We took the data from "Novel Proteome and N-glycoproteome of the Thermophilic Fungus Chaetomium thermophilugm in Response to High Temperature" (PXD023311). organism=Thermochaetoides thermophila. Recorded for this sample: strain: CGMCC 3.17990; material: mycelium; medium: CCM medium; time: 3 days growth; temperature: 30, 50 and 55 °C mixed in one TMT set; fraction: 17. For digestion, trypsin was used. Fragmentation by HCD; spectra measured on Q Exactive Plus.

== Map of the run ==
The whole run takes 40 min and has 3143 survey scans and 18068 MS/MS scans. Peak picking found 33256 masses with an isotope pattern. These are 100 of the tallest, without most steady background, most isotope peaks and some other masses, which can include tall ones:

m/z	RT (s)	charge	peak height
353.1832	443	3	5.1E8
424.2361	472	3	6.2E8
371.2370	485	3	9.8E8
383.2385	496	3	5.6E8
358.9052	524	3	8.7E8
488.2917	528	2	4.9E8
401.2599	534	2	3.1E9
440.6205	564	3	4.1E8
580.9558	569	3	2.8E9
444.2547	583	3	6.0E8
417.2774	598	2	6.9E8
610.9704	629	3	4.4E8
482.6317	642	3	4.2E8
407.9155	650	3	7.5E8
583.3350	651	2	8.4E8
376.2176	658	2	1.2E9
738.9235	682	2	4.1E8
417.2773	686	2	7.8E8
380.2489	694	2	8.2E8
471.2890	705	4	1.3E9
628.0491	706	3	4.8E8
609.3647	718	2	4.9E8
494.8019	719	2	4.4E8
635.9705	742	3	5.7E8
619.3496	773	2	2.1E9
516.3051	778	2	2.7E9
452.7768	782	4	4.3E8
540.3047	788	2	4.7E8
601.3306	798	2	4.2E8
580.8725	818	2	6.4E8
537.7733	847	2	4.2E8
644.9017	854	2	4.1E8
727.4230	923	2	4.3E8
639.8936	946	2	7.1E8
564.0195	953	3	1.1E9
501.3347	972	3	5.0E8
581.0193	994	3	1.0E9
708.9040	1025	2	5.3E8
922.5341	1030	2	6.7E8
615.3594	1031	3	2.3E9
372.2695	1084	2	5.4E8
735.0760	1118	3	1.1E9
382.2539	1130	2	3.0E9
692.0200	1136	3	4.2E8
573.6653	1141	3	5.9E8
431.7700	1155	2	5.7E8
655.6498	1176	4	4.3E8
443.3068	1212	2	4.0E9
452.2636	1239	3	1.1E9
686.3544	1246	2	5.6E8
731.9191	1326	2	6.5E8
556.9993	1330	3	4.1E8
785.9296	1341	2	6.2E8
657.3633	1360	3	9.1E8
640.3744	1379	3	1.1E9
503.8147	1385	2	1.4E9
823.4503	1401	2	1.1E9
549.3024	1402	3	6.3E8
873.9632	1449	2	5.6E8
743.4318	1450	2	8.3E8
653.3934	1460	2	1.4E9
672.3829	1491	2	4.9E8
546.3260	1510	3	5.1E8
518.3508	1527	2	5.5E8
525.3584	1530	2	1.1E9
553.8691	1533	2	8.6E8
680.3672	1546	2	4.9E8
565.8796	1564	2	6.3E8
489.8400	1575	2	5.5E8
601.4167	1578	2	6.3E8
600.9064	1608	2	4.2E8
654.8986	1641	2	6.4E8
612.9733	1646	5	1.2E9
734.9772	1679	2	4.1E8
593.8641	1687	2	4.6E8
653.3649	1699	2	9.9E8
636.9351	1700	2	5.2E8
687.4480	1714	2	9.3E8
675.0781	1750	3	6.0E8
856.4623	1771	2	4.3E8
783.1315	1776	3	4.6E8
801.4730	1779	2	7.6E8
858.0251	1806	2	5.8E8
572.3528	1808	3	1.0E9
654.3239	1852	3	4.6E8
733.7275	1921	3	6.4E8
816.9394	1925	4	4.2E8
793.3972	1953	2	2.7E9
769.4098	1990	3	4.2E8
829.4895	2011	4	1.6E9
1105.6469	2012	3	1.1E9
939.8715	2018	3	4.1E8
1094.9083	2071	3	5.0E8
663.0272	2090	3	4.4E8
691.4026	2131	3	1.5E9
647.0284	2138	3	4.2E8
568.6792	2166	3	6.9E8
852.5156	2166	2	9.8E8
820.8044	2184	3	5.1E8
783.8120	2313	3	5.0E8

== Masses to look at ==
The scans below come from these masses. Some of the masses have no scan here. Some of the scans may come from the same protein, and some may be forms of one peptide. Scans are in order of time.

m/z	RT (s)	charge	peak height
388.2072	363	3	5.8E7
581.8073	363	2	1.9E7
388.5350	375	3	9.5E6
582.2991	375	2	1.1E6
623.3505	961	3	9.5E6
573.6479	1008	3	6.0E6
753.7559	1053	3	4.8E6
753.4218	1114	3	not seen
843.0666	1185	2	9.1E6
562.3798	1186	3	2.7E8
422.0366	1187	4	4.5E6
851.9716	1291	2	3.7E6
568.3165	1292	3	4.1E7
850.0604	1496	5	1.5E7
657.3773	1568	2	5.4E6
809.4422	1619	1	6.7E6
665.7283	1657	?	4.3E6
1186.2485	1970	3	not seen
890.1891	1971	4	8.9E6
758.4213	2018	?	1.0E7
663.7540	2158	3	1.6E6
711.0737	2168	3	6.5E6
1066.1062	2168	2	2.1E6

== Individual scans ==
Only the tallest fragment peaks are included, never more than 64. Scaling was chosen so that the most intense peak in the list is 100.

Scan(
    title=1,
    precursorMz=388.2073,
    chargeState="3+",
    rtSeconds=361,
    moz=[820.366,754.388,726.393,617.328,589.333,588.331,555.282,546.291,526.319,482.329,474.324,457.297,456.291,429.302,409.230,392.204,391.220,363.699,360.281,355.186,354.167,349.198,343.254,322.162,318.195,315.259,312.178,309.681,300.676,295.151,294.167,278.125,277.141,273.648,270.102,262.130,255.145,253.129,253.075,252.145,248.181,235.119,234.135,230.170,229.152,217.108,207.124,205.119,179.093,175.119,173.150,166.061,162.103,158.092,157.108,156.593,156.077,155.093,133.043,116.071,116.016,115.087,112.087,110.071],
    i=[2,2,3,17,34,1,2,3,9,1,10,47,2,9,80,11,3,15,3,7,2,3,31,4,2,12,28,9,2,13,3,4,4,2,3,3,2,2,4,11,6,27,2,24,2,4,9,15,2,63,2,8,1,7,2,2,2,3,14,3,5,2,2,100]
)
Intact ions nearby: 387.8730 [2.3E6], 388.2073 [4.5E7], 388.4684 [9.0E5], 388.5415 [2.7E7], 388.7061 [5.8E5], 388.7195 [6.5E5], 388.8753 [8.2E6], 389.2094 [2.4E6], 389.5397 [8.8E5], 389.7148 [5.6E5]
Candidates, best first:
- [TMT6plex]-LNC[Carbamidomethyl]HPHR: 0.99
Source protein: glutamine--fructose-6-phosphate transaminase (isomerizing) (CTHT_0003740, G0RZP9, Chaetomium thermophilum)
Assigned peaks: H immonium at 110.071, R-17 immonium at 112.087, C(cam) immonium at 133.043, y2^2 at 156.593, y1-18 at 157.108, y1-17 at 158.092, y1 at 175.119, y3^2 at 205.119, internal HP-28 at 207.124, cleaved tag at 230.170, internal HP at 235.119, y4^2 at 273.648, y2-18 at 294.167, y2-17 at 295.151, y2 at 312.178, a1 at 315.259, b1 at 343.254, y3-18 at 391.220, y3-17 at 392.204, y3 at 409.230, a2 at 429.302, b2 at 457.297, y4 at 546.291, a3 at 589.333, b3 at 617.328, a4 at 726.393, b4 at 754.388, y6 at 820.366

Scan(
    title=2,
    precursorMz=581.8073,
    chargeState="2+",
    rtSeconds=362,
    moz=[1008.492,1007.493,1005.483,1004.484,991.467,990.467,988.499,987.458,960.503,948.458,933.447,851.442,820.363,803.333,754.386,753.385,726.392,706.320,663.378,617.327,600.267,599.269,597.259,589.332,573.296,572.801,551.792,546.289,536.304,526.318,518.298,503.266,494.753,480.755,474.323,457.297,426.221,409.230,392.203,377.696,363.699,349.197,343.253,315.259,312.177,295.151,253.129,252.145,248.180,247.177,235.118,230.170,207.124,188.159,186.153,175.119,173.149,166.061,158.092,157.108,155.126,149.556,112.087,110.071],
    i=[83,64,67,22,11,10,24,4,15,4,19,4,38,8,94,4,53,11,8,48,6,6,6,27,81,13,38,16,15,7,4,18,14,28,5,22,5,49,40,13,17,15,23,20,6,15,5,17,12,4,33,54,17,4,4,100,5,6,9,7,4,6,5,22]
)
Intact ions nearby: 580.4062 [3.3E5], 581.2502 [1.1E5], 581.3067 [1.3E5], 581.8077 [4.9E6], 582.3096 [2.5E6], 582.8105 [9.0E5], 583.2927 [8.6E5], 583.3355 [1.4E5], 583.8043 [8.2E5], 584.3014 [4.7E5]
Same neutral mass as scan 1, in a different charge state and at about the same time. Recurring here: that scan's b2, b3, b4, y1, y2, y3, y4 and y6.
Candidates, best first:
- [TMT6plex]-LNC[Carbamidomethyl]HPHR: 0.99
Source protein: glutamine--fructose-6-phosphate transaminase (isomerizing) (CTHT_0003740, G0RZP9, Chaetomium thermophilum)
Assigned peaks: H immonium at 110.071, R-17 immonium at 112.087, y1-18 at 157.108, y1-17 at 158.092, y1 at 175.119, internal HP-28 at 207.124, cleaved tag at 230.170, internal HP at 235.118, y2-17 at 295.151, y2 at 312.177, a1 at 315.259, b1 at 343.253, b4^2 at 377.696, y3-17 at 392.203, y3 at 409.230, b5^2 at 426.221, b2 at 457.297, b6^2 at 494.753, y4 at 546.289, prec-18^2 at 572.801, prec-17^2 at 573.296, a3 at 589.332, b3 at 617.327, y5 at 706.320, a4 at 726.392, b4 at 754.386, y6-17 at 803.333, y6 at 820.363, b5 at 851.442, a6 at 960.503, b6 at 988.499

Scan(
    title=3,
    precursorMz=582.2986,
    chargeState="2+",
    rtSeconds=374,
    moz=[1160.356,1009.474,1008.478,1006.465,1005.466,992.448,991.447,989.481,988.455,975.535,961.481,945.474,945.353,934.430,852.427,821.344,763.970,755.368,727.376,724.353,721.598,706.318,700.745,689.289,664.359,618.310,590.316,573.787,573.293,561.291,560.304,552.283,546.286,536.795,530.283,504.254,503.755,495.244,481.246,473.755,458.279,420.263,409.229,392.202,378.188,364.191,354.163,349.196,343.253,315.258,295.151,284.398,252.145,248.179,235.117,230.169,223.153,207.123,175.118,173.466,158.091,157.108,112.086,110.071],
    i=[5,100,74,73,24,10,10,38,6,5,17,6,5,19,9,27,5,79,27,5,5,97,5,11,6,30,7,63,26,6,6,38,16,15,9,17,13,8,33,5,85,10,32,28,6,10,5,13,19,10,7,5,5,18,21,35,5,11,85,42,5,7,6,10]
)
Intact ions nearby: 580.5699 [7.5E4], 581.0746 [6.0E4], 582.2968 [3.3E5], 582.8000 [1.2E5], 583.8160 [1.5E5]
Against scan 1, this peptide measures about 0.98 Da heavier. The peaks in common include scan 1's b1, y1, y3 and y4. Moved by the same mass: scan 1's b2 to 458.279, b3 to 618.310, b4 to 755.368, y6 to 821.344.
Candidates, best first:
- [TMT6plex]-LN[Deamidated]C[Carbamidomethyl]HPHR: 0.99
Source protein: glutamine--fructose-6-phosphate transaminase (isomerizing) (CTHT_0003740, G0RZP9, Chaetomium thermophilum)
Assigned peaks: H immonium at 110.071, R-17 immonium at 112.086, y1-18 at 157.108, y1-17 at 158.091, y1 at 175.118, internal HP-28 at 207.123, cleaved tag at 230.169, internal HP at 235.117, y2-17 at 295.151, a1 at 315.258, b1 at 343.253, b4^2 at 378.188, y3-17 at 392.202, y3 at 409.229, b2 at 458.279, b6^2 at 495.244, y4 at 546.286, prec-18^2 at 573.293, prec-17^2 at 573.787, a3 at 590.316, b3 at 618.310, y5-17 at 689.289, y5 at 706.318, a4 at 727.376, b4 at 755.368, y6 at 821.344, b5 at 852.427, a6 at 961.481, b6 at 989.481

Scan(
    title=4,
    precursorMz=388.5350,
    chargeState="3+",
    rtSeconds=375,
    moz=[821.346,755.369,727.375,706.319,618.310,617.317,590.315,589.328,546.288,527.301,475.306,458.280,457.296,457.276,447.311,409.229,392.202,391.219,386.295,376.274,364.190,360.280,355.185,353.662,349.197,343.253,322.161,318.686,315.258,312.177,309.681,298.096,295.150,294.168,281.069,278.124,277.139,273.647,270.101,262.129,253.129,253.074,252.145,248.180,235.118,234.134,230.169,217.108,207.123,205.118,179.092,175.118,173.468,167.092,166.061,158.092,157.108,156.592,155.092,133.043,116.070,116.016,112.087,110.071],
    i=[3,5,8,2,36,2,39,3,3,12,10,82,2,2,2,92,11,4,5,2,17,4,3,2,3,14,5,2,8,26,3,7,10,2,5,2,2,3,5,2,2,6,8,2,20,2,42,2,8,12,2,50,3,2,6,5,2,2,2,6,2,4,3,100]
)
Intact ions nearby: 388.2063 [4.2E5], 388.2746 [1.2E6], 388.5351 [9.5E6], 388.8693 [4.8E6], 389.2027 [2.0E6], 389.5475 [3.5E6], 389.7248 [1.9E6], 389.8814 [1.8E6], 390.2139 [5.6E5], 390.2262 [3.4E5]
Same neutral mass as scan 3, in a different charge state and at about the same time. The peaks in common include scan 3's b2, b3, b4, y1, y3, y4, y5 and y6.
Candidates, best first:
- [TMT6plex]-LN[Deamidated]C[Carbamidomethyl]HPHR: 0.99
Source protein: glutamine--fructose-6-phosphate transaminase (isomerizing) (CTHT_0003740, G0RZP9, Chaetomium thermophilum)
Assigned peaks: H immonium at 110.071, R-17 immonium at 112.087, C(cam) immonium at 133.043, y2^2 at 156.592, y1-18 at 157.108, y1-17 at 158.092, y1 at 175.118, y3^2 at 205.118, internal HP-28 at 207.123, cleaved tag at 230.169, internal HP at 235.118, internal C[Carbamidomethyl]H-28 at 270.101, y4^2 at 273.647, y2-18 at 294.168, y2-17 at 295.150, internal C[Carbamidomethyl]H at 298.096, y2 at 312.177, a1 at 315.258, b1 at 343.253, y5^2 at 353.662, y3-18 at 391.219, y3-17 at 392.202, y3 at 409.229, b2 at 458.280, y4 at 546.288, a3 at 590.315, b3 at 618.310, y5 at 706.319, a4 at 727.375, b4 at 755.369, y6 at 821.346

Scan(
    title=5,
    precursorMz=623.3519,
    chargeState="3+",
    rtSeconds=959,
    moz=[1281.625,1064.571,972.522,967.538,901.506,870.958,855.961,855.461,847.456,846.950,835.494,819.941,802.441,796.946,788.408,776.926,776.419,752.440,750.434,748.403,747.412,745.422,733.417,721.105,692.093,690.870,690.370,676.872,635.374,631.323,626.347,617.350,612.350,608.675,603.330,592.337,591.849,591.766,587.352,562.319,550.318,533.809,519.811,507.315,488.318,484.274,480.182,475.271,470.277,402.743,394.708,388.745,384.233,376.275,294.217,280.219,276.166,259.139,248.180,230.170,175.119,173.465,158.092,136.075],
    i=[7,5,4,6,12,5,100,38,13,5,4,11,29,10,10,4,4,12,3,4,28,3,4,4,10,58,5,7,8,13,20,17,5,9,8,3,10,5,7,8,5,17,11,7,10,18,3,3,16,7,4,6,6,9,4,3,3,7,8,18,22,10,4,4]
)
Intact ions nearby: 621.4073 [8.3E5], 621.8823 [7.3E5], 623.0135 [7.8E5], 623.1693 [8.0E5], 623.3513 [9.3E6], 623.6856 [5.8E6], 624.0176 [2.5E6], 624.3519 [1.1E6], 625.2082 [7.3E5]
Candidates, best first:
- [TMT6plex]-K[TMT6plex]GC[Carbamidomethyl]YVGQELVTR: 0.99
Source protein: Iron-sulfur cluster assembly factor IBA57 homolog, mitochondrial (CTHT_0070650, G0SHN3, Chaetomium thermophilum)
Assigned peaks: Y immonium at 136.075, y1-17 at 158.092, y1 at 175.119, cleaved tag at 230.170, y2-17 at 259.139, y2 at 276.166, b1^2 at 294.217, b3^2 at 402.743, b4-18^2 at 475.271, b4^2 at 484.274, y4 at 488.318, b5^2 at 533.809, b6^2 at 562.319, b7^2 at 626.347, b8^2 at 690.870, y6 at 745.422, b9^2 at 747.412, b10^2 at 796.946, y7 at 802.441, y8 at 901.506, b4 at 967.538, y9 at 1064.571, y11 at 1281.625

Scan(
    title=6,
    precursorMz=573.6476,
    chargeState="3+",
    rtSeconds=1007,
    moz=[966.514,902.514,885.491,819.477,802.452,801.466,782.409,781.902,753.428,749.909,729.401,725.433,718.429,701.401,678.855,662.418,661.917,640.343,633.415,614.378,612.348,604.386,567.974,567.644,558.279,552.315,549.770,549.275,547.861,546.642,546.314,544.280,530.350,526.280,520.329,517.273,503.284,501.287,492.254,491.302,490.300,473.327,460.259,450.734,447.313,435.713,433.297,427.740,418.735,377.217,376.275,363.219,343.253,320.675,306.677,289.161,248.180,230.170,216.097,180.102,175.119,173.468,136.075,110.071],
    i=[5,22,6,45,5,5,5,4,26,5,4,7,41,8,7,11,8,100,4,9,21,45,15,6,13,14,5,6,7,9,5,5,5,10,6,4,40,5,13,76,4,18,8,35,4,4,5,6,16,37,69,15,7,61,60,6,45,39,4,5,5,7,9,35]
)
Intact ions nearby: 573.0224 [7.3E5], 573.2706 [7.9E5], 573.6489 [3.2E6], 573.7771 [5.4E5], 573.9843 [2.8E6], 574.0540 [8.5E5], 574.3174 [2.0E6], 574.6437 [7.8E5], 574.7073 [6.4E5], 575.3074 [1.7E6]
Candidates, best first:
- [TMT6plex]-LC[Carbamidomethyl]HLM[Oxidation]TNIDK[TMT6plex]: 0.99
Source protein: isopentenyl-diphosphate Delta-isomerase (CTHT_0033420, G0S5S2, Chaetomium thermophilum)
Assigned peaks: H immonium at 110.071, internal TN at 216.097, cleaved tag at 230.170, b3^2 at 320.675, b1 at 343.253, y1 at 376.275, b4^2 at 377.217, b5^2 at 450.734, y2 at 491.302, b6-18^2 at 492.254, b2 at 503.284, b7-18^2 at 549.275, b7-17^2 at 549.770, prec-64^3 at 552.315, b7^2 at 558.279, prec-18^3 at 567.644, prec-17^3 at 567.974, y3 at 604.386, a3 at 612.348, b3 at 640.343, y4-17 at 701.401, y4 at 718.429, a4 at 725.433, b4 at 753.428, y5-18 at 801.466, y5-17 at 802.452, y5 at 819.477, y6-64 at 902.514, y6 at 966.514

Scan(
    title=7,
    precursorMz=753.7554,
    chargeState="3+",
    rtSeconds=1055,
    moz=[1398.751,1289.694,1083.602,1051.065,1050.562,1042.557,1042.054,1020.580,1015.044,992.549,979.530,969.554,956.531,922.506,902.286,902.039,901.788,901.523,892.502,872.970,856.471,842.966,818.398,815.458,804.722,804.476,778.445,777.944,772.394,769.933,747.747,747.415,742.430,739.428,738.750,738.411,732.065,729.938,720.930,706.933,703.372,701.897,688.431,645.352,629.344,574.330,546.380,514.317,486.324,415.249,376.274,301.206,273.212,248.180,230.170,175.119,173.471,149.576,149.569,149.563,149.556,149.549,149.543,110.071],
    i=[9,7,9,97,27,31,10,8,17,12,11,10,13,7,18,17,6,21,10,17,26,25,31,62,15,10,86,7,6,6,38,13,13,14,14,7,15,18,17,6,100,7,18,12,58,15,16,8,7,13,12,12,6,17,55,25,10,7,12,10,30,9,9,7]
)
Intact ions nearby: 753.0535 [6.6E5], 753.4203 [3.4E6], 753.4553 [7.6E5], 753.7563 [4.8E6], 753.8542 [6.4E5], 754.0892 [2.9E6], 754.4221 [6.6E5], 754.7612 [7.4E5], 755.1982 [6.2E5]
Candidates, best first:
- [TMT6plex]-ANVDLNINK[TMT6plex]N[Deamidated]EVQATR at M+1: 0.90
Source protein: isopentenyl-diphosphate Delta-isomerase (CTHT_0033420, G0S5S2, Chaetomium thermophilum)
Assigned peaks: y1 at 175.119, cleaved tag at 230.170, a1 at 273.212, b1 at 301.206, b2 at 415.249, a3 at 486.324, b3 at 514.317, y5 at 574.330, b4 at 629.344, y9^2 at 645.352, y10^2 at 701.897, y6 at 703.372, b9^2 at 720.930, b5 at 742.430, prec-18^3 at 747.415, prec-17^3 at 747.747, b10-17^2 at 769.933, b10^2 at 778.445, y12^2 at 815.458, y7 at 818.398, b11^2 at 842.966, b6 at 856.471, y13^2 at 872.970, b12^2 at 892.502, y14^2 at 922.506, b13^2 at 956.531, b7 at 969.554, y15^2 at 979.530, b8 at 1083.602, y9 at 1289.694

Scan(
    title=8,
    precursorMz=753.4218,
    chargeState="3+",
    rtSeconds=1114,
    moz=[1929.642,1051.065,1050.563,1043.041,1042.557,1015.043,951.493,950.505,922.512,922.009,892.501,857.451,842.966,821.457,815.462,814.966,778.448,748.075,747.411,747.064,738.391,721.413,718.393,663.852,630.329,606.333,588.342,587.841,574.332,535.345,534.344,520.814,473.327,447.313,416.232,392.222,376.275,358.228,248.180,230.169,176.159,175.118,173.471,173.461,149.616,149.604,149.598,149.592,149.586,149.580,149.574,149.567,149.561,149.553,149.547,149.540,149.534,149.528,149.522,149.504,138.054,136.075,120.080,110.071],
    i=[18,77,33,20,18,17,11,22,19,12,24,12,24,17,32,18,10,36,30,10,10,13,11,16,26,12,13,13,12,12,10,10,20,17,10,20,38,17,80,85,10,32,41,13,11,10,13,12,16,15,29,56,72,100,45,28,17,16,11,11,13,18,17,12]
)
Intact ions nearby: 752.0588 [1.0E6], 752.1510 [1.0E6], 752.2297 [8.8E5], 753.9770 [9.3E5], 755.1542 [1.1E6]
Candidates, best first:
- [TMT6plex]-AN[Deamidated]VDLNINK[TMT6plex]NEVQATR: 0.98
Source protein: isopentenyl-diphosphate Delta-isomerase (CTHT_0033420, G0S5S2, Chaetomium thermophilum)
Assigned peaks: y1 at 175.118, cleaved tag at 230.169, b2 at 416.232, y5 at 574.332, y8^2 at 587.841, y8^2 M+1 at 588.342, b4 at 630.329, b9^2 at 721.413, prec-18^3 at 747.411, b10^2 at 778.448, y12^2 at 814.966, y12^2 M+1 at 815.462, b11^2 at 842.966, b6 at 857.451, b12^2 at 892.501, y14^2 at 922.009, y14^2 M+1 at 922.512, b15^2 at 1042.557

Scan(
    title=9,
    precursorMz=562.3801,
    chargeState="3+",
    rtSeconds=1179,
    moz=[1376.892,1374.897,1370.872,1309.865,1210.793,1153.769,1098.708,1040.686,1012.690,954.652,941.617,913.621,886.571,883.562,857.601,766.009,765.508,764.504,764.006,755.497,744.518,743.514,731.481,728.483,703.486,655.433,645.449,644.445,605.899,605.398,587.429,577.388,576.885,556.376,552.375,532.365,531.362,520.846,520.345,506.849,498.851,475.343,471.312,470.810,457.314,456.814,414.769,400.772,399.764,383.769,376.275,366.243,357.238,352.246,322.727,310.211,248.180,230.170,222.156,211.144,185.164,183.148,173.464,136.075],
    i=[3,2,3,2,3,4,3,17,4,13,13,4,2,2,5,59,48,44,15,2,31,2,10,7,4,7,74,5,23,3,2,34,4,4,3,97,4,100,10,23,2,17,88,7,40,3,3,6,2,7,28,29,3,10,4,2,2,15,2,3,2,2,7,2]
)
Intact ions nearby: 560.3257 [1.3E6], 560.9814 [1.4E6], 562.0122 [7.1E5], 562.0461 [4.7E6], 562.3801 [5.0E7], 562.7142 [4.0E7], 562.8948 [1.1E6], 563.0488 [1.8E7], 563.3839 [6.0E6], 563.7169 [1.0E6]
Candidates, best first:
- [TMT6plex]-K[TMT6plex]GSPLVIGVK[TMT6plex]: 0.99
Source protein: glutamine--fructose-6-phosphate transaminase (isomerizing) (CTHT_0003740, G0RZP9, Chaetomium thermophilum)
Assigned peaks: internal PL-28 at 183.148, internal PL at 211.144, cleaved tag at 230.170, internal PLV at 310.211, b2^2 at 322.727, b3-18^2 at 357.238, b3^2 at 366.243, y1 at 376.275, b4^2 at 414.769, b5^2 at 471.312, y2 at 475.343, b6^2 at 520.846, y3 at 532.365, prec-18^3 at 556.376, b7^2 at 577.388, b1 at 587.429, b8^2 at 605.899, b2 at 644.445, y4 at 645.449, b9^2 at 655.433, a3 at 703.486, b3 at 731.481, y5 at 744.518, y6 at 857.601, a5 at 913.621, b5 at 941.617, y7 at 954.652, a6 at 1012.690, b6 at 1040.686, y9 at 1098.708, b7 at 1153.769, b8 at 1210.793, b9 at 1309.865

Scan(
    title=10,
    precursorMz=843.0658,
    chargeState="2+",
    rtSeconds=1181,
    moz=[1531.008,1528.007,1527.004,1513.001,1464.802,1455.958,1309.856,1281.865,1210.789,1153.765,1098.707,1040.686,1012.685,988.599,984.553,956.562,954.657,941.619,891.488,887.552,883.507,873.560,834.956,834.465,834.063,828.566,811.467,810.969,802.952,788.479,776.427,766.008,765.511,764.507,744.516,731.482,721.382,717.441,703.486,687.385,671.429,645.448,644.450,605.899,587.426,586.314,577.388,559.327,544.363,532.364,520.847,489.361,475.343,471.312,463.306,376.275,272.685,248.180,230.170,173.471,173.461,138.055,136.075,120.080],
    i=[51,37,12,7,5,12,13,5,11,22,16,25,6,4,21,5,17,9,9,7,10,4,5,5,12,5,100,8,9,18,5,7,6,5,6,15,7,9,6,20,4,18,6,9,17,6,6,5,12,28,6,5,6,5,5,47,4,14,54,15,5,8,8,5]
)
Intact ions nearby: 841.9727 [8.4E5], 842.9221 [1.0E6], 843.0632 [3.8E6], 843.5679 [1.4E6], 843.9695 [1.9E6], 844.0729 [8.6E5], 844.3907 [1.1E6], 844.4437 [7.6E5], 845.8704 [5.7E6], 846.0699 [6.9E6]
The same neutral mass as scan 9, at another charge and at about the same time. Recurring here: that scan's b9, y1, y2, y3, y4, y5, y7 and y9.
Candidates, best first:
- [TMT6plex]-K[TMT6plex]GSPLVIGVK[TMT6plex]: 0.99
Source protein: glutamine--fructose-6-phosphate transaminase (isomerizing) (CTHT_0003740, G0RZP9, Chaetomium thermophilum)
Assigned peaks: cleaved tag at 230.170, y1 at 376.275, b5^2 at 471.312, y2 at 475.343, b6^2 at 520.847, y3 at 532.364, b7^2 at 577.388, b1 at 587.426, b8^2 at 605.899, b2 at 644.450, y4 at 645.448, a3 at 703.486, b3 at 731.482, y5 at 744.516, prec-18^2 at 834.063, b5 at 941.619, y7 at 954.657, a6 at 1012.685, b6 at 1040.686, y9 at 1098.707, b7 at 1153.765, b8 at 1210.789, a9 at 1281.865, b9 at 1309.856

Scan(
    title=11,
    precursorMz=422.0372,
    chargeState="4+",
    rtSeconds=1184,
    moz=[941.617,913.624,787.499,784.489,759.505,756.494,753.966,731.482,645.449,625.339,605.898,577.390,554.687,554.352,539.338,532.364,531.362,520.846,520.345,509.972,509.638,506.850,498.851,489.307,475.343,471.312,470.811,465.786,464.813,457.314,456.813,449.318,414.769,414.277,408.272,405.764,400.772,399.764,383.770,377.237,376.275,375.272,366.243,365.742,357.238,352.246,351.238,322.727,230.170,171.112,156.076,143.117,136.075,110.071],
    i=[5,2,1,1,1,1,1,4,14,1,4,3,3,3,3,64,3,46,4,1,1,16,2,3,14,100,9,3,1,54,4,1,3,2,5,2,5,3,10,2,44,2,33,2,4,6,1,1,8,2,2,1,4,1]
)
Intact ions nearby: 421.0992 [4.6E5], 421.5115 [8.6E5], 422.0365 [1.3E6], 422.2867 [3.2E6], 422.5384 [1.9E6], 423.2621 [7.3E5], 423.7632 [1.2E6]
The same neutral mass as scan 9, in a different charge state and at about the same time. The peaks in common include that scan's b5^2, b6^2, b7^2, b8^2, y1, y2, y3 and y4.
Candidates, best first:
- [TMT6plex]-K[TMT6plex]GSPLVIGVK[TMT6plex]: 0.99
Source protein: glutamine--fructose-6-phosphate transaminase (isomerizing) (CTHT_0003740, G0RZP9, Chaetomium thermophilum)
Assigned peaks: internal IG-28 at 143.117, internal IG at 171.112, cleaved tag at 230.170, b2^2 at 322.727, b3-18^2 at 357.238, b3^2 at 366.243, y1 at 376.275, b4-18^2 at 405.764, b4^2 at 414.769, b5^2 at 471.312, y2 at 475.343, b6^2 at 520.846, y3 at 532.364, b7^2 at 577.390, b8^2 at 605.898, y4 at 645.449, b3 at 731.482, a5 at 913.624, b5 at 941.617

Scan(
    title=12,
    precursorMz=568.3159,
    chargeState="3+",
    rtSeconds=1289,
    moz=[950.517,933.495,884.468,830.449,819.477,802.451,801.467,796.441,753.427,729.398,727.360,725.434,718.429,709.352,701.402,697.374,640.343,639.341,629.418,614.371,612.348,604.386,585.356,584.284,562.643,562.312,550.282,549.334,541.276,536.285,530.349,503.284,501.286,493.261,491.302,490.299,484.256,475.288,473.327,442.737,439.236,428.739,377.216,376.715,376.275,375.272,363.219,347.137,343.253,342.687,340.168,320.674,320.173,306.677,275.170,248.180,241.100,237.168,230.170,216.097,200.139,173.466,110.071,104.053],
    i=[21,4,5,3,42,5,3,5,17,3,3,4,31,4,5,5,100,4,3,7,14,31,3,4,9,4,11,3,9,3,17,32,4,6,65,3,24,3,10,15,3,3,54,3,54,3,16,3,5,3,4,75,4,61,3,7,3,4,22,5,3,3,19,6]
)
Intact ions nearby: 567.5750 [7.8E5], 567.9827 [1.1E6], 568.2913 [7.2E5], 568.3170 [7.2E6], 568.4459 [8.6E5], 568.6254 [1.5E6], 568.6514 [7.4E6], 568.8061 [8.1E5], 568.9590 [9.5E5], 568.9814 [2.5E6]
Against scan 6, this peptide measures about 16.00 Da lighter. Shared peaks include scan 6's b3^2, b4, b4^2, y1, y2, y3, y4 and y5. Shifted by that mass, divided by the ion's charge: scan 6's b5^2 to 442.737, b7^2 to 550.282, y6 to 950.517.
Candidates, best first:
- [TMT6plex]-LC[Carbamidomethyl]HLMTNIDK[TMT6plex]: 0.99
Source protein: isopentenyl-diphosphate Delta-isomerase (CTHT_0033420, G0S5S2, Chaetomium thermophilum)
Assigned peaks: M immonium at 104.053, H immonium at 110.071, internal TN at 216.097, cleaved tag at 230.170, b3^2 at 320.674, b1 at 343.253, internal MTN at 347.137, y1 at 376.275, b4^2 at 377.216, b5^2 at 442.737, a2 at 475.288, b6-18^2 at 484.256, y2 at 491.302, b6^2 at 493.261, b2 at 503.284, b7-18^2 at 541.276, b7^2 at 550.282, prec-18^3 at 562.312, prec-17^3 at 562.643, y3 at 604.386, a3 at 612.348, b3 at 640.343, y4-17 at 701.402, y4 at 718.429, a4 at 725.434, b4 at 753.427, y5-18 at 801.467, y5-17 at 802.451, y5 at 819.477, b5 at 884.468, y6-17 at 933.495, y6 at 950.517

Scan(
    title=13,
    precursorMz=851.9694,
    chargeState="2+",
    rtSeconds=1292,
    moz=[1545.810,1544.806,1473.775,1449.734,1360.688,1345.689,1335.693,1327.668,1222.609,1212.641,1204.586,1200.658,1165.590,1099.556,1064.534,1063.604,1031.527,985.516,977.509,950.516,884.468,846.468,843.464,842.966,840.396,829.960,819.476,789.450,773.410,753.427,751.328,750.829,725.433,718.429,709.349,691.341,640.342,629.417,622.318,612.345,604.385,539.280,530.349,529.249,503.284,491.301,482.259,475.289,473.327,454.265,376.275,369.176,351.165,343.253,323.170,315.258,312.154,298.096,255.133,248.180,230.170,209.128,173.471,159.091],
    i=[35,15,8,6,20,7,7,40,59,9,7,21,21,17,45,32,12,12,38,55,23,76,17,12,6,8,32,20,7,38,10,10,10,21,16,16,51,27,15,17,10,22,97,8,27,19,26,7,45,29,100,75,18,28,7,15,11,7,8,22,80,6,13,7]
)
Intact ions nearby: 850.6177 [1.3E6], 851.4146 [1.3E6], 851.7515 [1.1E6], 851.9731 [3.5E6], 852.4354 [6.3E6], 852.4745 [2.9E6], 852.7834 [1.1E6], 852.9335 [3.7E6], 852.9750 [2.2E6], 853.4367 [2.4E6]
Same neutral mass as scan 12, at another charge and at about the same time. The peaks in common include that scan's b4, b5, y1, y2, y3, y4, y5 and y6.
Candidates, best first:
- [TMT6plex]-LC[Carbamidomethyl]HLMTNIDK[TMT6plex]: 0.99
Source protein: isopentenyl-diphosphate Delta-isomerase (CTHT_0033420, G0S5S2, Chaetomium thermophilum)
Assigned peaks: cleaved tag at 230.170, a1 at 315.258, b1 at 343.253, y1 at 376.275, a2 at 475.289, y2 at 491.301, b2 at 503.284, y3 at 604.385, a3 at 612.345, b3 at 640.342, y4 at 718.429, a4 at 725.433, b4 at 753.427, y5 at 819.476, prec-18^2 at 842.966, prec-17^2 at 843.464, b5 at 884.468, y6 at 950.516, b6 at 985.516, y7 at 1063.604, b7 at 1099.556, y8 at 1200.658, b8 at 1212.641, b9 at 1327.668, y9 at 1360.688

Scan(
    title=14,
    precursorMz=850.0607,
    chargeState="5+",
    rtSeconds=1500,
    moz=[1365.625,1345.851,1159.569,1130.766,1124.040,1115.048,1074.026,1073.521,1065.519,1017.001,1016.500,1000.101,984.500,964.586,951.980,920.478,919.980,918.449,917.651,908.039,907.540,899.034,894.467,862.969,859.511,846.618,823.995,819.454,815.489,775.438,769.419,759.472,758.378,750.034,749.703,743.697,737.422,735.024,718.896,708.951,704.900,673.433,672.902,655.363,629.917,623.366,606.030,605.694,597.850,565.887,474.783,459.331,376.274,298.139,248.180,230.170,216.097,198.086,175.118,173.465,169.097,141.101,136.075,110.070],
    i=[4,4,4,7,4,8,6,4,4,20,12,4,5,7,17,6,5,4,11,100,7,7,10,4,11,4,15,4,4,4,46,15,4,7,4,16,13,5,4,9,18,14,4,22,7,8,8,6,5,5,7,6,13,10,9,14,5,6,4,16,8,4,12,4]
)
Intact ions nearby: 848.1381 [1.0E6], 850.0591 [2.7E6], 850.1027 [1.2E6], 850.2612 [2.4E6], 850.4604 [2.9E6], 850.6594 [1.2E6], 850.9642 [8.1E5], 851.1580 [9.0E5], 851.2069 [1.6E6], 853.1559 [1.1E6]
Candidates, best first:
- [TMT6plex]-M[Oxidation]K[TMT6plex]VDFVDVEYSDENTALPAETASQNVALK[TMT6plex]K[TMT6plex] at M+1: 0.99
Source protein: glutamine--fructose-6-phosphate transaminase (isomerizing) (CTHT_0003740, G0RZP9, Chaetomium thermophilum)
Assigned peaks: Y immonium at 136.075, internal PA-28 at 141.101, internal PA at 169.097, internal NT-18 at 198.086, internal NT at 216.097, cleaved tag at 230.170, internal PAE at 298.139, y1 at 376.274, y4^2 at 459.331, b4^2 at 474.783, y6^2 at 565.887, b6^2 at 597.850, y13^3 at 605.694, y13^3 M+1 at 606.030, y7^2 at 629.917, b7^2 at 655.363, y8^2 at 673.433, b8^2 at 704.900, y9^2 at 708.951, y10^2 at 759.472, b9^2 at 769.419, y11-17^2 at 815.489, y11^2 at 823.995, y3 at 846.618, y12^2 at 859.511, b11^2 at 894.467, y13-18^2 at 899.034, y13^2 at 908.039, y4 at 917.651, b12^2 at 951.980, y14^2 at 964.586, y15^2 at 1000.101, b13^2 at 1016.500, b13^2 M+1 at 1017.001, b14^2 at 1073.521, b14^2 M+1 at 1074.026, b15-18^2 at 1115.048, b15^2 at 1124.040, y6 at 1130.766, b16^2 at 1159.569, y8 at 1345.851

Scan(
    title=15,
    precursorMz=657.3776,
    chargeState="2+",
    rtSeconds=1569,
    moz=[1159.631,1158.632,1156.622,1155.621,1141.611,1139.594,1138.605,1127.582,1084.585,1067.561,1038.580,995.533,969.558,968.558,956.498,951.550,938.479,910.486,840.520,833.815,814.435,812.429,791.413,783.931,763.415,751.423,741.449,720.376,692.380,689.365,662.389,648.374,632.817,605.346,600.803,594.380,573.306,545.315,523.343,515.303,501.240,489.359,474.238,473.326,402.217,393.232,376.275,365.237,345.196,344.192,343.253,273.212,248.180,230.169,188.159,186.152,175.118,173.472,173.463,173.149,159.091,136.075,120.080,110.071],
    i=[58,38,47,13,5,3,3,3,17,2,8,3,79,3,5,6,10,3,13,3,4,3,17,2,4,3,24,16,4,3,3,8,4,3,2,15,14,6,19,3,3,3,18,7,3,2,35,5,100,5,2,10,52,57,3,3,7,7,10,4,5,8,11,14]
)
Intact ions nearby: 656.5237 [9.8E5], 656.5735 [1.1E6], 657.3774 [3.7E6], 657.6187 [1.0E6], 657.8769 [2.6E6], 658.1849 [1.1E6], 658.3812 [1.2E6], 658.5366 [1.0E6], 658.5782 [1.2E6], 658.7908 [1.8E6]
Candidates, best first:
- [TMT6plex]-N[Deamidated]EVFAFK[TMT6plex]: 0.99
Source protein: glutamine--fructose-6-phosphate transaminase (isomerizing) (CTHT_0003740, G0RZP9, Chaetomium thermophilum)
Assigned peaks: F immonium at 120.080, cleaved tag at 230.169, b1 at 345.196, y1 at 376.275, b2 at 474.238, y2 at 523.343, a3 at 545.315, b3 at 573.306, y3 at 594.380, prec-18^2 at 648.374, a4 at 692.380, b4 at 720.376, y4 at 741.449, a5 at 763.415, b5 at 791.413, y5 at 840.520, a6 at 910.486, b6 at 938.479, y6-18 at 951.550, y6 at 969.558

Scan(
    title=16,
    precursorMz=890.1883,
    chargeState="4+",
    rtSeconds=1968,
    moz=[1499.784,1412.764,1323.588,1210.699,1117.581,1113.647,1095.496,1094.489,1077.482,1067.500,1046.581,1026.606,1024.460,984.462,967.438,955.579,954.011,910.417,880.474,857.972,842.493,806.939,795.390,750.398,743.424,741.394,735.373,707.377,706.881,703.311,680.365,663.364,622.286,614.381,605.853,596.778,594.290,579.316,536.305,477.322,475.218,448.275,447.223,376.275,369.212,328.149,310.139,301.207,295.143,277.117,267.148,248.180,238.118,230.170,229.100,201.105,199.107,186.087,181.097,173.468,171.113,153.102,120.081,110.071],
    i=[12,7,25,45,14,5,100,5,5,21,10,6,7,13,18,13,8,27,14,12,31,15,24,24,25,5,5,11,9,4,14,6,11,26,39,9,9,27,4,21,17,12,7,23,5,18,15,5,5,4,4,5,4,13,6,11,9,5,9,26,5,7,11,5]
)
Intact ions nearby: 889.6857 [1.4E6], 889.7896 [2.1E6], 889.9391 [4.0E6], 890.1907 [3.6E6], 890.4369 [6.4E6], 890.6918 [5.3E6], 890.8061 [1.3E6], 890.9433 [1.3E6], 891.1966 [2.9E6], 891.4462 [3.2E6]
Candidates, best first:
- [TMT6plex]-AFMTDDGQPMPTEFFLSSDPSAIVEHTK[TMT6plex] at M+1: 0.99
Source protein: glutamine--fructose-6-phosphate transaminase (isomerizing) (CTHT_0003740, G0RZP9, Chaetomium thermophilum)
Assigned peaks: H immonium at 110.071, F immonium at 120.081, internal PT-28 at 171.113, internal PT-18 at 181.097, internal GQ at 186.087, internal PT at 199.107, internal PM-28 at 201.105, internal PM at 229.100, cleaved tag at 230.170, internal FF-28 at 267.148, internal EF at 277.117, internal FF at 295.143, b1 at 301.207, internal PTE-18 at 310.139, internal PTE at 328.149, internal PSAI at 369.212, y1 at 376.275, b2 at 448.275, internal PTEF at 475.218, y2 at 477.322, b3 at 579.316, y9^2 at 605.853, y3 at 614.381, internal PTEFF at 622.286, y10^2 at 663.364, b4 at 680.365, internal PMPTEF at 703.311, y11^2 at 706.881, y11^2 M+1 at 707.377, internal PTEFFL at 735.373, y12-18^2 at 741.394, y4 at 743.424, y12^2 at 750.398, b5 at 795.390, y13^2 at 806.939, y5 at 842.493, y14^2 at 880.474, b6 at 910.417, y15^2 at 954.011, y6 at 955.579, b7 at 967.438, y7 at 1026.606, a8 at 1067.500, b8-18 at 1077.482, b8 at 1095.496, y8 at 1113.647, y18^2 at 1117.581, y9 at 1210.699, b10 at 1323.588, y11 at 1412.764, y12 at 1499.784

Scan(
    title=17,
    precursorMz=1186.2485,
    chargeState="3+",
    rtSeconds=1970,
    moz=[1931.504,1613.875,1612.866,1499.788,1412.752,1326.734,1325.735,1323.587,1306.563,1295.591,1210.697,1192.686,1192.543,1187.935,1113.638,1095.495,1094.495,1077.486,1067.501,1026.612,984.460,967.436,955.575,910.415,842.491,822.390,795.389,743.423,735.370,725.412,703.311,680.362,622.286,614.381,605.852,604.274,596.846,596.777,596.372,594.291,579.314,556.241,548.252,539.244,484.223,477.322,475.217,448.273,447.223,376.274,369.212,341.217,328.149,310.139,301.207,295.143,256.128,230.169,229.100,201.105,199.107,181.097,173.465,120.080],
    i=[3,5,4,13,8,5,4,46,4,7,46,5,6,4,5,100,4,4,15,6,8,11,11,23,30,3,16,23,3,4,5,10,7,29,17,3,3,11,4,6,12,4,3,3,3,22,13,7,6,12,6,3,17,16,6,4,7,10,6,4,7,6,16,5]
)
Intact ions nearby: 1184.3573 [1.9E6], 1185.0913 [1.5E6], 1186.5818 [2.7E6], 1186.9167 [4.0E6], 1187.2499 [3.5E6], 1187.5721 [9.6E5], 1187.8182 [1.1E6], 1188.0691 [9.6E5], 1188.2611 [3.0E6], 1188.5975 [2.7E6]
Candidates, best first:
- [TMT6plex]-AFMTDDGQPMPTEFFLSSDPSAIVEHTK[TMT6plex]: 0.99
Source protein: glutamine--fructose-6-phosphate transaminase (isomerizing) (CTHT_0003740, G0RZP9, Chaetomium thermophilum)
Assigned peaks: F immonium at 120.080, internal PT-18 at 181.097, internal PT at 199.107, internal PM-28 at 201.105, internal PM at 229.100, cleaved tag at 230.169, internal PSA at 256.128, internal FF at 295.143, b1 at 301.207, internal PTE-18 at 310.139, internal PTE at 328.149, internal PSAI at 369.212, y1 at 376.274, b2 at 448.273, internal PTEF at 475.217, y2 at 477.322, internal PMPTE at 556.241, b3 at 579.314, y3-18 at 596.372, y9-18^2 at 596.846, y9^2 at 605.852, y3 at 614.381, internal PTEFF at 622.286, b4 at 680.362, internal PMPTEF at 703.311, y4-18 at 725.412, internal PTEFFL at 735.370, y4 at 743.423, b5 at 795.389, y5 at 842.491, b6 at 910.415, y6 at 955.575, b7 at 967.436, y7 at 1026.612, a8 at 1067.501, b8-18 at 1077.486, b8 at 1095.495, y8 at 1113.638, b9 at 1192.543, y9-18 at 1192.686, y9 at 1210.697, a10 at 1295.591, b10-17 at 1306.563, b10 at 1323.587, y11 at 1412.752, y12 at 1499.788, y13 at 1612.866, y13 M+1 at 1613.875

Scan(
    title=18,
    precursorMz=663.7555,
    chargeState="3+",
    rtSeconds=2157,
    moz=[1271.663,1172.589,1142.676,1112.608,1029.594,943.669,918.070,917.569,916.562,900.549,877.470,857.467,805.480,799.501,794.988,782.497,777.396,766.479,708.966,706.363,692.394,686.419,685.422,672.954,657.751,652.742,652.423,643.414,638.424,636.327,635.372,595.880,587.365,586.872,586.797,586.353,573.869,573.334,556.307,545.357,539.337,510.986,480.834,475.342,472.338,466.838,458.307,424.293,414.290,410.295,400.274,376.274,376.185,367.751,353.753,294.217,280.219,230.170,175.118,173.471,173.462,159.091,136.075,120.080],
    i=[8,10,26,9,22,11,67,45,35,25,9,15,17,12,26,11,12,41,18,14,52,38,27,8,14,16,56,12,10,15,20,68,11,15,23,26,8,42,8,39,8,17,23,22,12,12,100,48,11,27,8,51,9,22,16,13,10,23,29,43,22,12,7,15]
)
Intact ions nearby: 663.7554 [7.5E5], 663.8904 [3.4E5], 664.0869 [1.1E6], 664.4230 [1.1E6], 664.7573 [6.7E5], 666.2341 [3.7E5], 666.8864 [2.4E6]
Candidates, best first:
- [TMT6plex]-K[TMT6plex]FIIETLIN[Deamidated]GLLR: 0.99
Source protein: glutamine--fructose-6-phosphate transaminase (isomerizing) (CTHT_0003740, G0RZP9, Chaetomium thermophilum)
Assigned peaks: F immonium at 120.080, y1 at 175.118, cleaved tag at 230.170, b1^2 at 294.217, b2^2 at 367.751, b3^2 at 424.293, y4 at 458.307, b4^2 at 480.834, b5^2 at 545.357, y5-17 at 556.307, y5 at 573.334, b6-18^2 at 586.872, b6-17^2 at 587.365, b6^2 at 595.880, b7-18^2 at 643.414, b7^2 at 652.423, prec-18^3 at 657.751, y6 at 686.419, b8^2 at 708.966, b9^2 at 766.479, b10^2 at 794.988, y7 at 799.501, y8 at 900.549, y9 at 1029.594, y10 at 1142.676

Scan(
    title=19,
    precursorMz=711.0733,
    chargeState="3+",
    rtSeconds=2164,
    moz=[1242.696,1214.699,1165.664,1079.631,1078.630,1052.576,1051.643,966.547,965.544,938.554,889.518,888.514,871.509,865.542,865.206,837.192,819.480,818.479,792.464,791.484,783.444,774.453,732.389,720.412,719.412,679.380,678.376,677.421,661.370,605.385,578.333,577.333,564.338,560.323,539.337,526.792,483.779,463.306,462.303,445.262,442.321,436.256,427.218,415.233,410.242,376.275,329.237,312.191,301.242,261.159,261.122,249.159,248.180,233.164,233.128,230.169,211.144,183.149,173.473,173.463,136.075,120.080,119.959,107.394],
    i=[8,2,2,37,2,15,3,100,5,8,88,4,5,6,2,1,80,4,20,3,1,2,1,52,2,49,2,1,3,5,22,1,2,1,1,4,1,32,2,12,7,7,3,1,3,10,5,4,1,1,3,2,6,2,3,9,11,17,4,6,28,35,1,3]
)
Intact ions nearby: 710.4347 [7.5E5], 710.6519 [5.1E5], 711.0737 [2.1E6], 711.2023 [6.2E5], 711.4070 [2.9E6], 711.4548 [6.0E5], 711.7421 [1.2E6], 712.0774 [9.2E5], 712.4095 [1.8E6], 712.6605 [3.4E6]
Candidates, best first:
- [TMT6plex]-VLYDVFIYPLTDSK[TMT6plex]: 0.99
Source protein: Iron-sulfur cluster assembly factor IBA57 homolog, mitochondrial (CTHT_0070650, G0SHN3, Chaetomium thermophilum)
Assigned peaks: F immonium at 120.080, Y immonium at 136.075, internal PL-28 at 183.149, internal PL at 211.144, cleaved tag at 230.169, internal YP-28 at 233.128, internal FI-28 at 233.164, internal YP at 261.122, internal FI at 261.159, a1 at 301.242, internal PLT at 312.191, b1 at 329.237, y1 at 376.275, internal PLTD at 427.218, y6-18^2 at 436.256, b2 at 442.321, y6^2 at 445.262, y2 at 463.306, y7^2 at 526.792, y3-18 at 560.323, y3 at 578.333, b3 at 605.385, y4-18 at 661.370, y4 at 679.380, b4 at 720.412, y5-18 at 774.453, a5 at 791.484, y5 at 792.464, b5 at 819.480, y6-18 at 871.509, y6 at 889.518, a6 at 938.554, b6 at 966.547, a7 at 1051.643, y7 at 1052.576, b7 at 1079.631, y8 at 1165.664, a8 at 1214.699, b8 at 1242.696

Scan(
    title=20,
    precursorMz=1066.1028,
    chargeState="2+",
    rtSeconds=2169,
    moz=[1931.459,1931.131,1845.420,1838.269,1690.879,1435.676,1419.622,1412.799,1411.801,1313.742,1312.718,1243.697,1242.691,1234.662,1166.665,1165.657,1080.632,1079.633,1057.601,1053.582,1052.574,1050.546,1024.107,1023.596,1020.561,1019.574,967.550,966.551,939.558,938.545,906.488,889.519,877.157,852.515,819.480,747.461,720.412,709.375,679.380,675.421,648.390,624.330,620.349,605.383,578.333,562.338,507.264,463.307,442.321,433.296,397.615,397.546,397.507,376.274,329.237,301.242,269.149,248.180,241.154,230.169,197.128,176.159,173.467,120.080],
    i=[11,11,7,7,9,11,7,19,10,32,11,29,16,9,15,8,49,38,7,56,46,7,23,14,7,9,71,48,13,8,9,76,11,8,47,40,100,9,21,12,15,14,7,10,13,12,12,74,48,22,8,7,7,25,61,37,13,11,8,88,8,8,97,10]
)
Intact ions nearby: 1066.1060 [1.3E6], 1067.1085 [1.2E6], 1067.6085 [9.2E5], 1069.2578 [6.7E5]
Same neutral mass as scan 19, in a different charge state and at about the same time. Recurring here: that scan's b8, y1, y2, y3, y4, y6, y7 and y8.
Candidates, best first:
- [TMT6plex]-VLYDVFIYPLTDSK[TMT6plex]: 0.99
Source protein: Iron-sulfur cluster assembly factor IBA57 homolog, mitochondrial (CTHT_0070650, G0SHN3, Chaetomium thermophilum)
Assigned peaks: F immonium at 120.080, cleaved tag at 230.169, a1 at 301.242, b1 at 329.237, y1 at 376.274, b2 at 442.321, y2 at 463.307, y3 at 578.333, b3 at 605.383, y4 at 679.380, b4 at 720.412, b5 at 819.480, y6 at 889.519, a6 at 938.545, b6 at 966.551, y7 at 1052.574, y7 M+1 at 1053.582, prec-17^2 at 1057.601, b7 at 1079.633, b7 M+1 at 1080.632, y8 at 1165.657, b8 at 1242.691, y9 at 1312.718, y10 at 1411.801

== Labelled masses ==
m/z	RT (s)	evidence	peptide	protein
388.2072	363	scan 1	[TMT6plex]-LNC[Carbamidomethyl]HPHR	glutamine--fructose-6-phosphate transaminase (isomerizing) (G0RZP9)
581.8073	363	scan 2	[TMT6plex]-LNC[Carbamidomethyl]HPHR	glutamine--fructose-6-phosphate transaminase (isomerizing) (G0RZP9)
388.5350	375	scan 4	[TMT6plex]-LN[Deamidated]C[Carbamidomethyl]HPHR	glutamine--fructose-6-phosphate transaminase (isomerizing) (G0RZP9)
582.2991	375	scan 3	[TMT6plex]-LN[Deamidated]C[Carbamidomethyl]HPHR	glutamine--fructose-6-phosphate transaminase (isomerizing) (G0RZP9)
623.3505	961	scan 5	[TMT6plex]-K[TMT6plex]GC[Carbamidomethyl]YVGQELVTR	Iron-sulfur cluster assembly factor IBA57 homolog, mitochondrial (G0SHN3)
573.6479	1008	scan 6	[TMT6plex]-LC[Carbamidomethyl]HLM[Oxidation]TNIDK[TMT6plex]	isopentenyl-diphosphate Delta-isomerase (G0S5S2)
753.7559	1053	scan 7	[TMT6plex]-ANVDLNINK[TMT6plex]N[Deamidated]EVQATR at M+1	isopentenyl-diphosphate Delta-isomerase (G0S5S2)
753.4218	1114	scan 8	[TMT6plex]-AN[Deamidated]VDLNINK[TMT6plex]NEVQATR	isopentenyl-diphosphate Delta-isomerase (G0S5S2)
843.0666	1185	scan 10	[TMT6plex]-K[TMT6plex]GSPLVIGVK[TMT6plex]	glutamine--fructose-6-phosphate transaminase (isomerizing) (G0RZP9)
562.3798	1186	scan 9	[TMT6plex]-K[TMT6plex]GSPLVIGVK[TMT6plex]	glutamine--fructose-6-phosphate transaminase (isomerizing) (G0RZP9)
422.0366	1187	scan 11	[TMT6plex]-K[TMT6plex]GSPLVIGVK[TMT6plex]	glutamine--fructose-6-phosphate transaminase (isomerizing) (G0RZP9)
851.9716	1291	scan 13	[TMT6plex]-LC[Carbamidomethyl]HLMTNIDK[TMT6plex]	isopentenyl-diphosphate Delta-isomerase (G0S5S2)
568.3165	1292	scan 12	[TMT6plex]-LC[Carbamidomethyl]HLMTNIDK[TMT6plex]	isopentenyl-diphosphate Delta-isomerase (G0S5S2)
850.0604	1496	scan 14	[TMT6plex]-M[Oxidation]K[TMT6plex]VDFVDVEYSDENTALPAETASQNVALK[TMT6plex]K[TMT6plex] at M+1	glutamine--fructose-6-phosphate transaminase (isomerizing) (G0RZP9)
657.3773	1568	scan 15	[TMT6plex]-N[Deamidated]EVFAFK[TMT6plex]	glutamine--fructose-6-phosphate transaminase (isomerizing) (G0RZP9)
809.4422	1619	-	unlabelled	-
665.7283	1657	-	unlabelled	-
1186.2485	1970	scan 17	[TMT6plex]-AFMTDDGQPMPTEFFLSSDPSAIVEHTK[TMT6plex]	glutamine--fructose-6-phosphate transaminase (isomerizing) (G0RZP9)
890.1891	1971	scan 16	[TMT6plex]-AFMTDDGQPMPTEFFLSSDPSAIVEHTK[TMT6plex] at M+1	glutamine--fructose-6-phosphate transaminase (isomerizing) (G0RZP9)
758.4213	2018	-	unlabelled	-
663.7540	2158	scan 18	[TMT6plex]-K[TMT6plex]FIIETLIN[Deamidated]GLLR	glutamine--fructose-6-phosphate transaminase (isomerizing) (G0RZP9)
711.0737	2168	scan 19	[TMT6plex]-VLYDVFIYPLTDSK[TMT6plex]	Iron-sulfur cluster assembly factor IBA57 homolog, mitochondrial (G0SHN3)
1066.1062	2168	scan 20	[TMT6plex]-VLYDVFIYPLTDSK[TMT6plex]	Iron-sulfur cluster assembly factor IBA57 homolog, mitochondrial (G0SHN3)

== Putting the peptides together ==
- Scans 1, 2, 3, 4, 9, 10, 11, 14, 15, 16, 17 and 18: 6 peptides of glutamine--fructose-6-phosphate transaminase (isomerizing) (CTHT_0003740, G0RZP9, Chaetomium thermophilum). These scans cover residues 66-78, 97-103, 146-152, 242-251, 256-285 and 314-341 of its 752 residues.
- Scans 5, 19 and 20: 2 peptides of Iron-sulfur cluster assembly factor IBA57 homolog, mitochondrial (CTHT_0070650, G0SHN3, Chaetomium thermophilum). These scans cover residues 138-151 and 302-313 of its 476 residues.
- Scans 6, 7, 8, 12 and 13: 2 peptides of isopentenyl-diphosphate Delta-isomerase (CTHT_0033420, G0S5S2, Chaetomium thermophilum). These scans cover residues 63-72 and 185-200 of its 253 residues.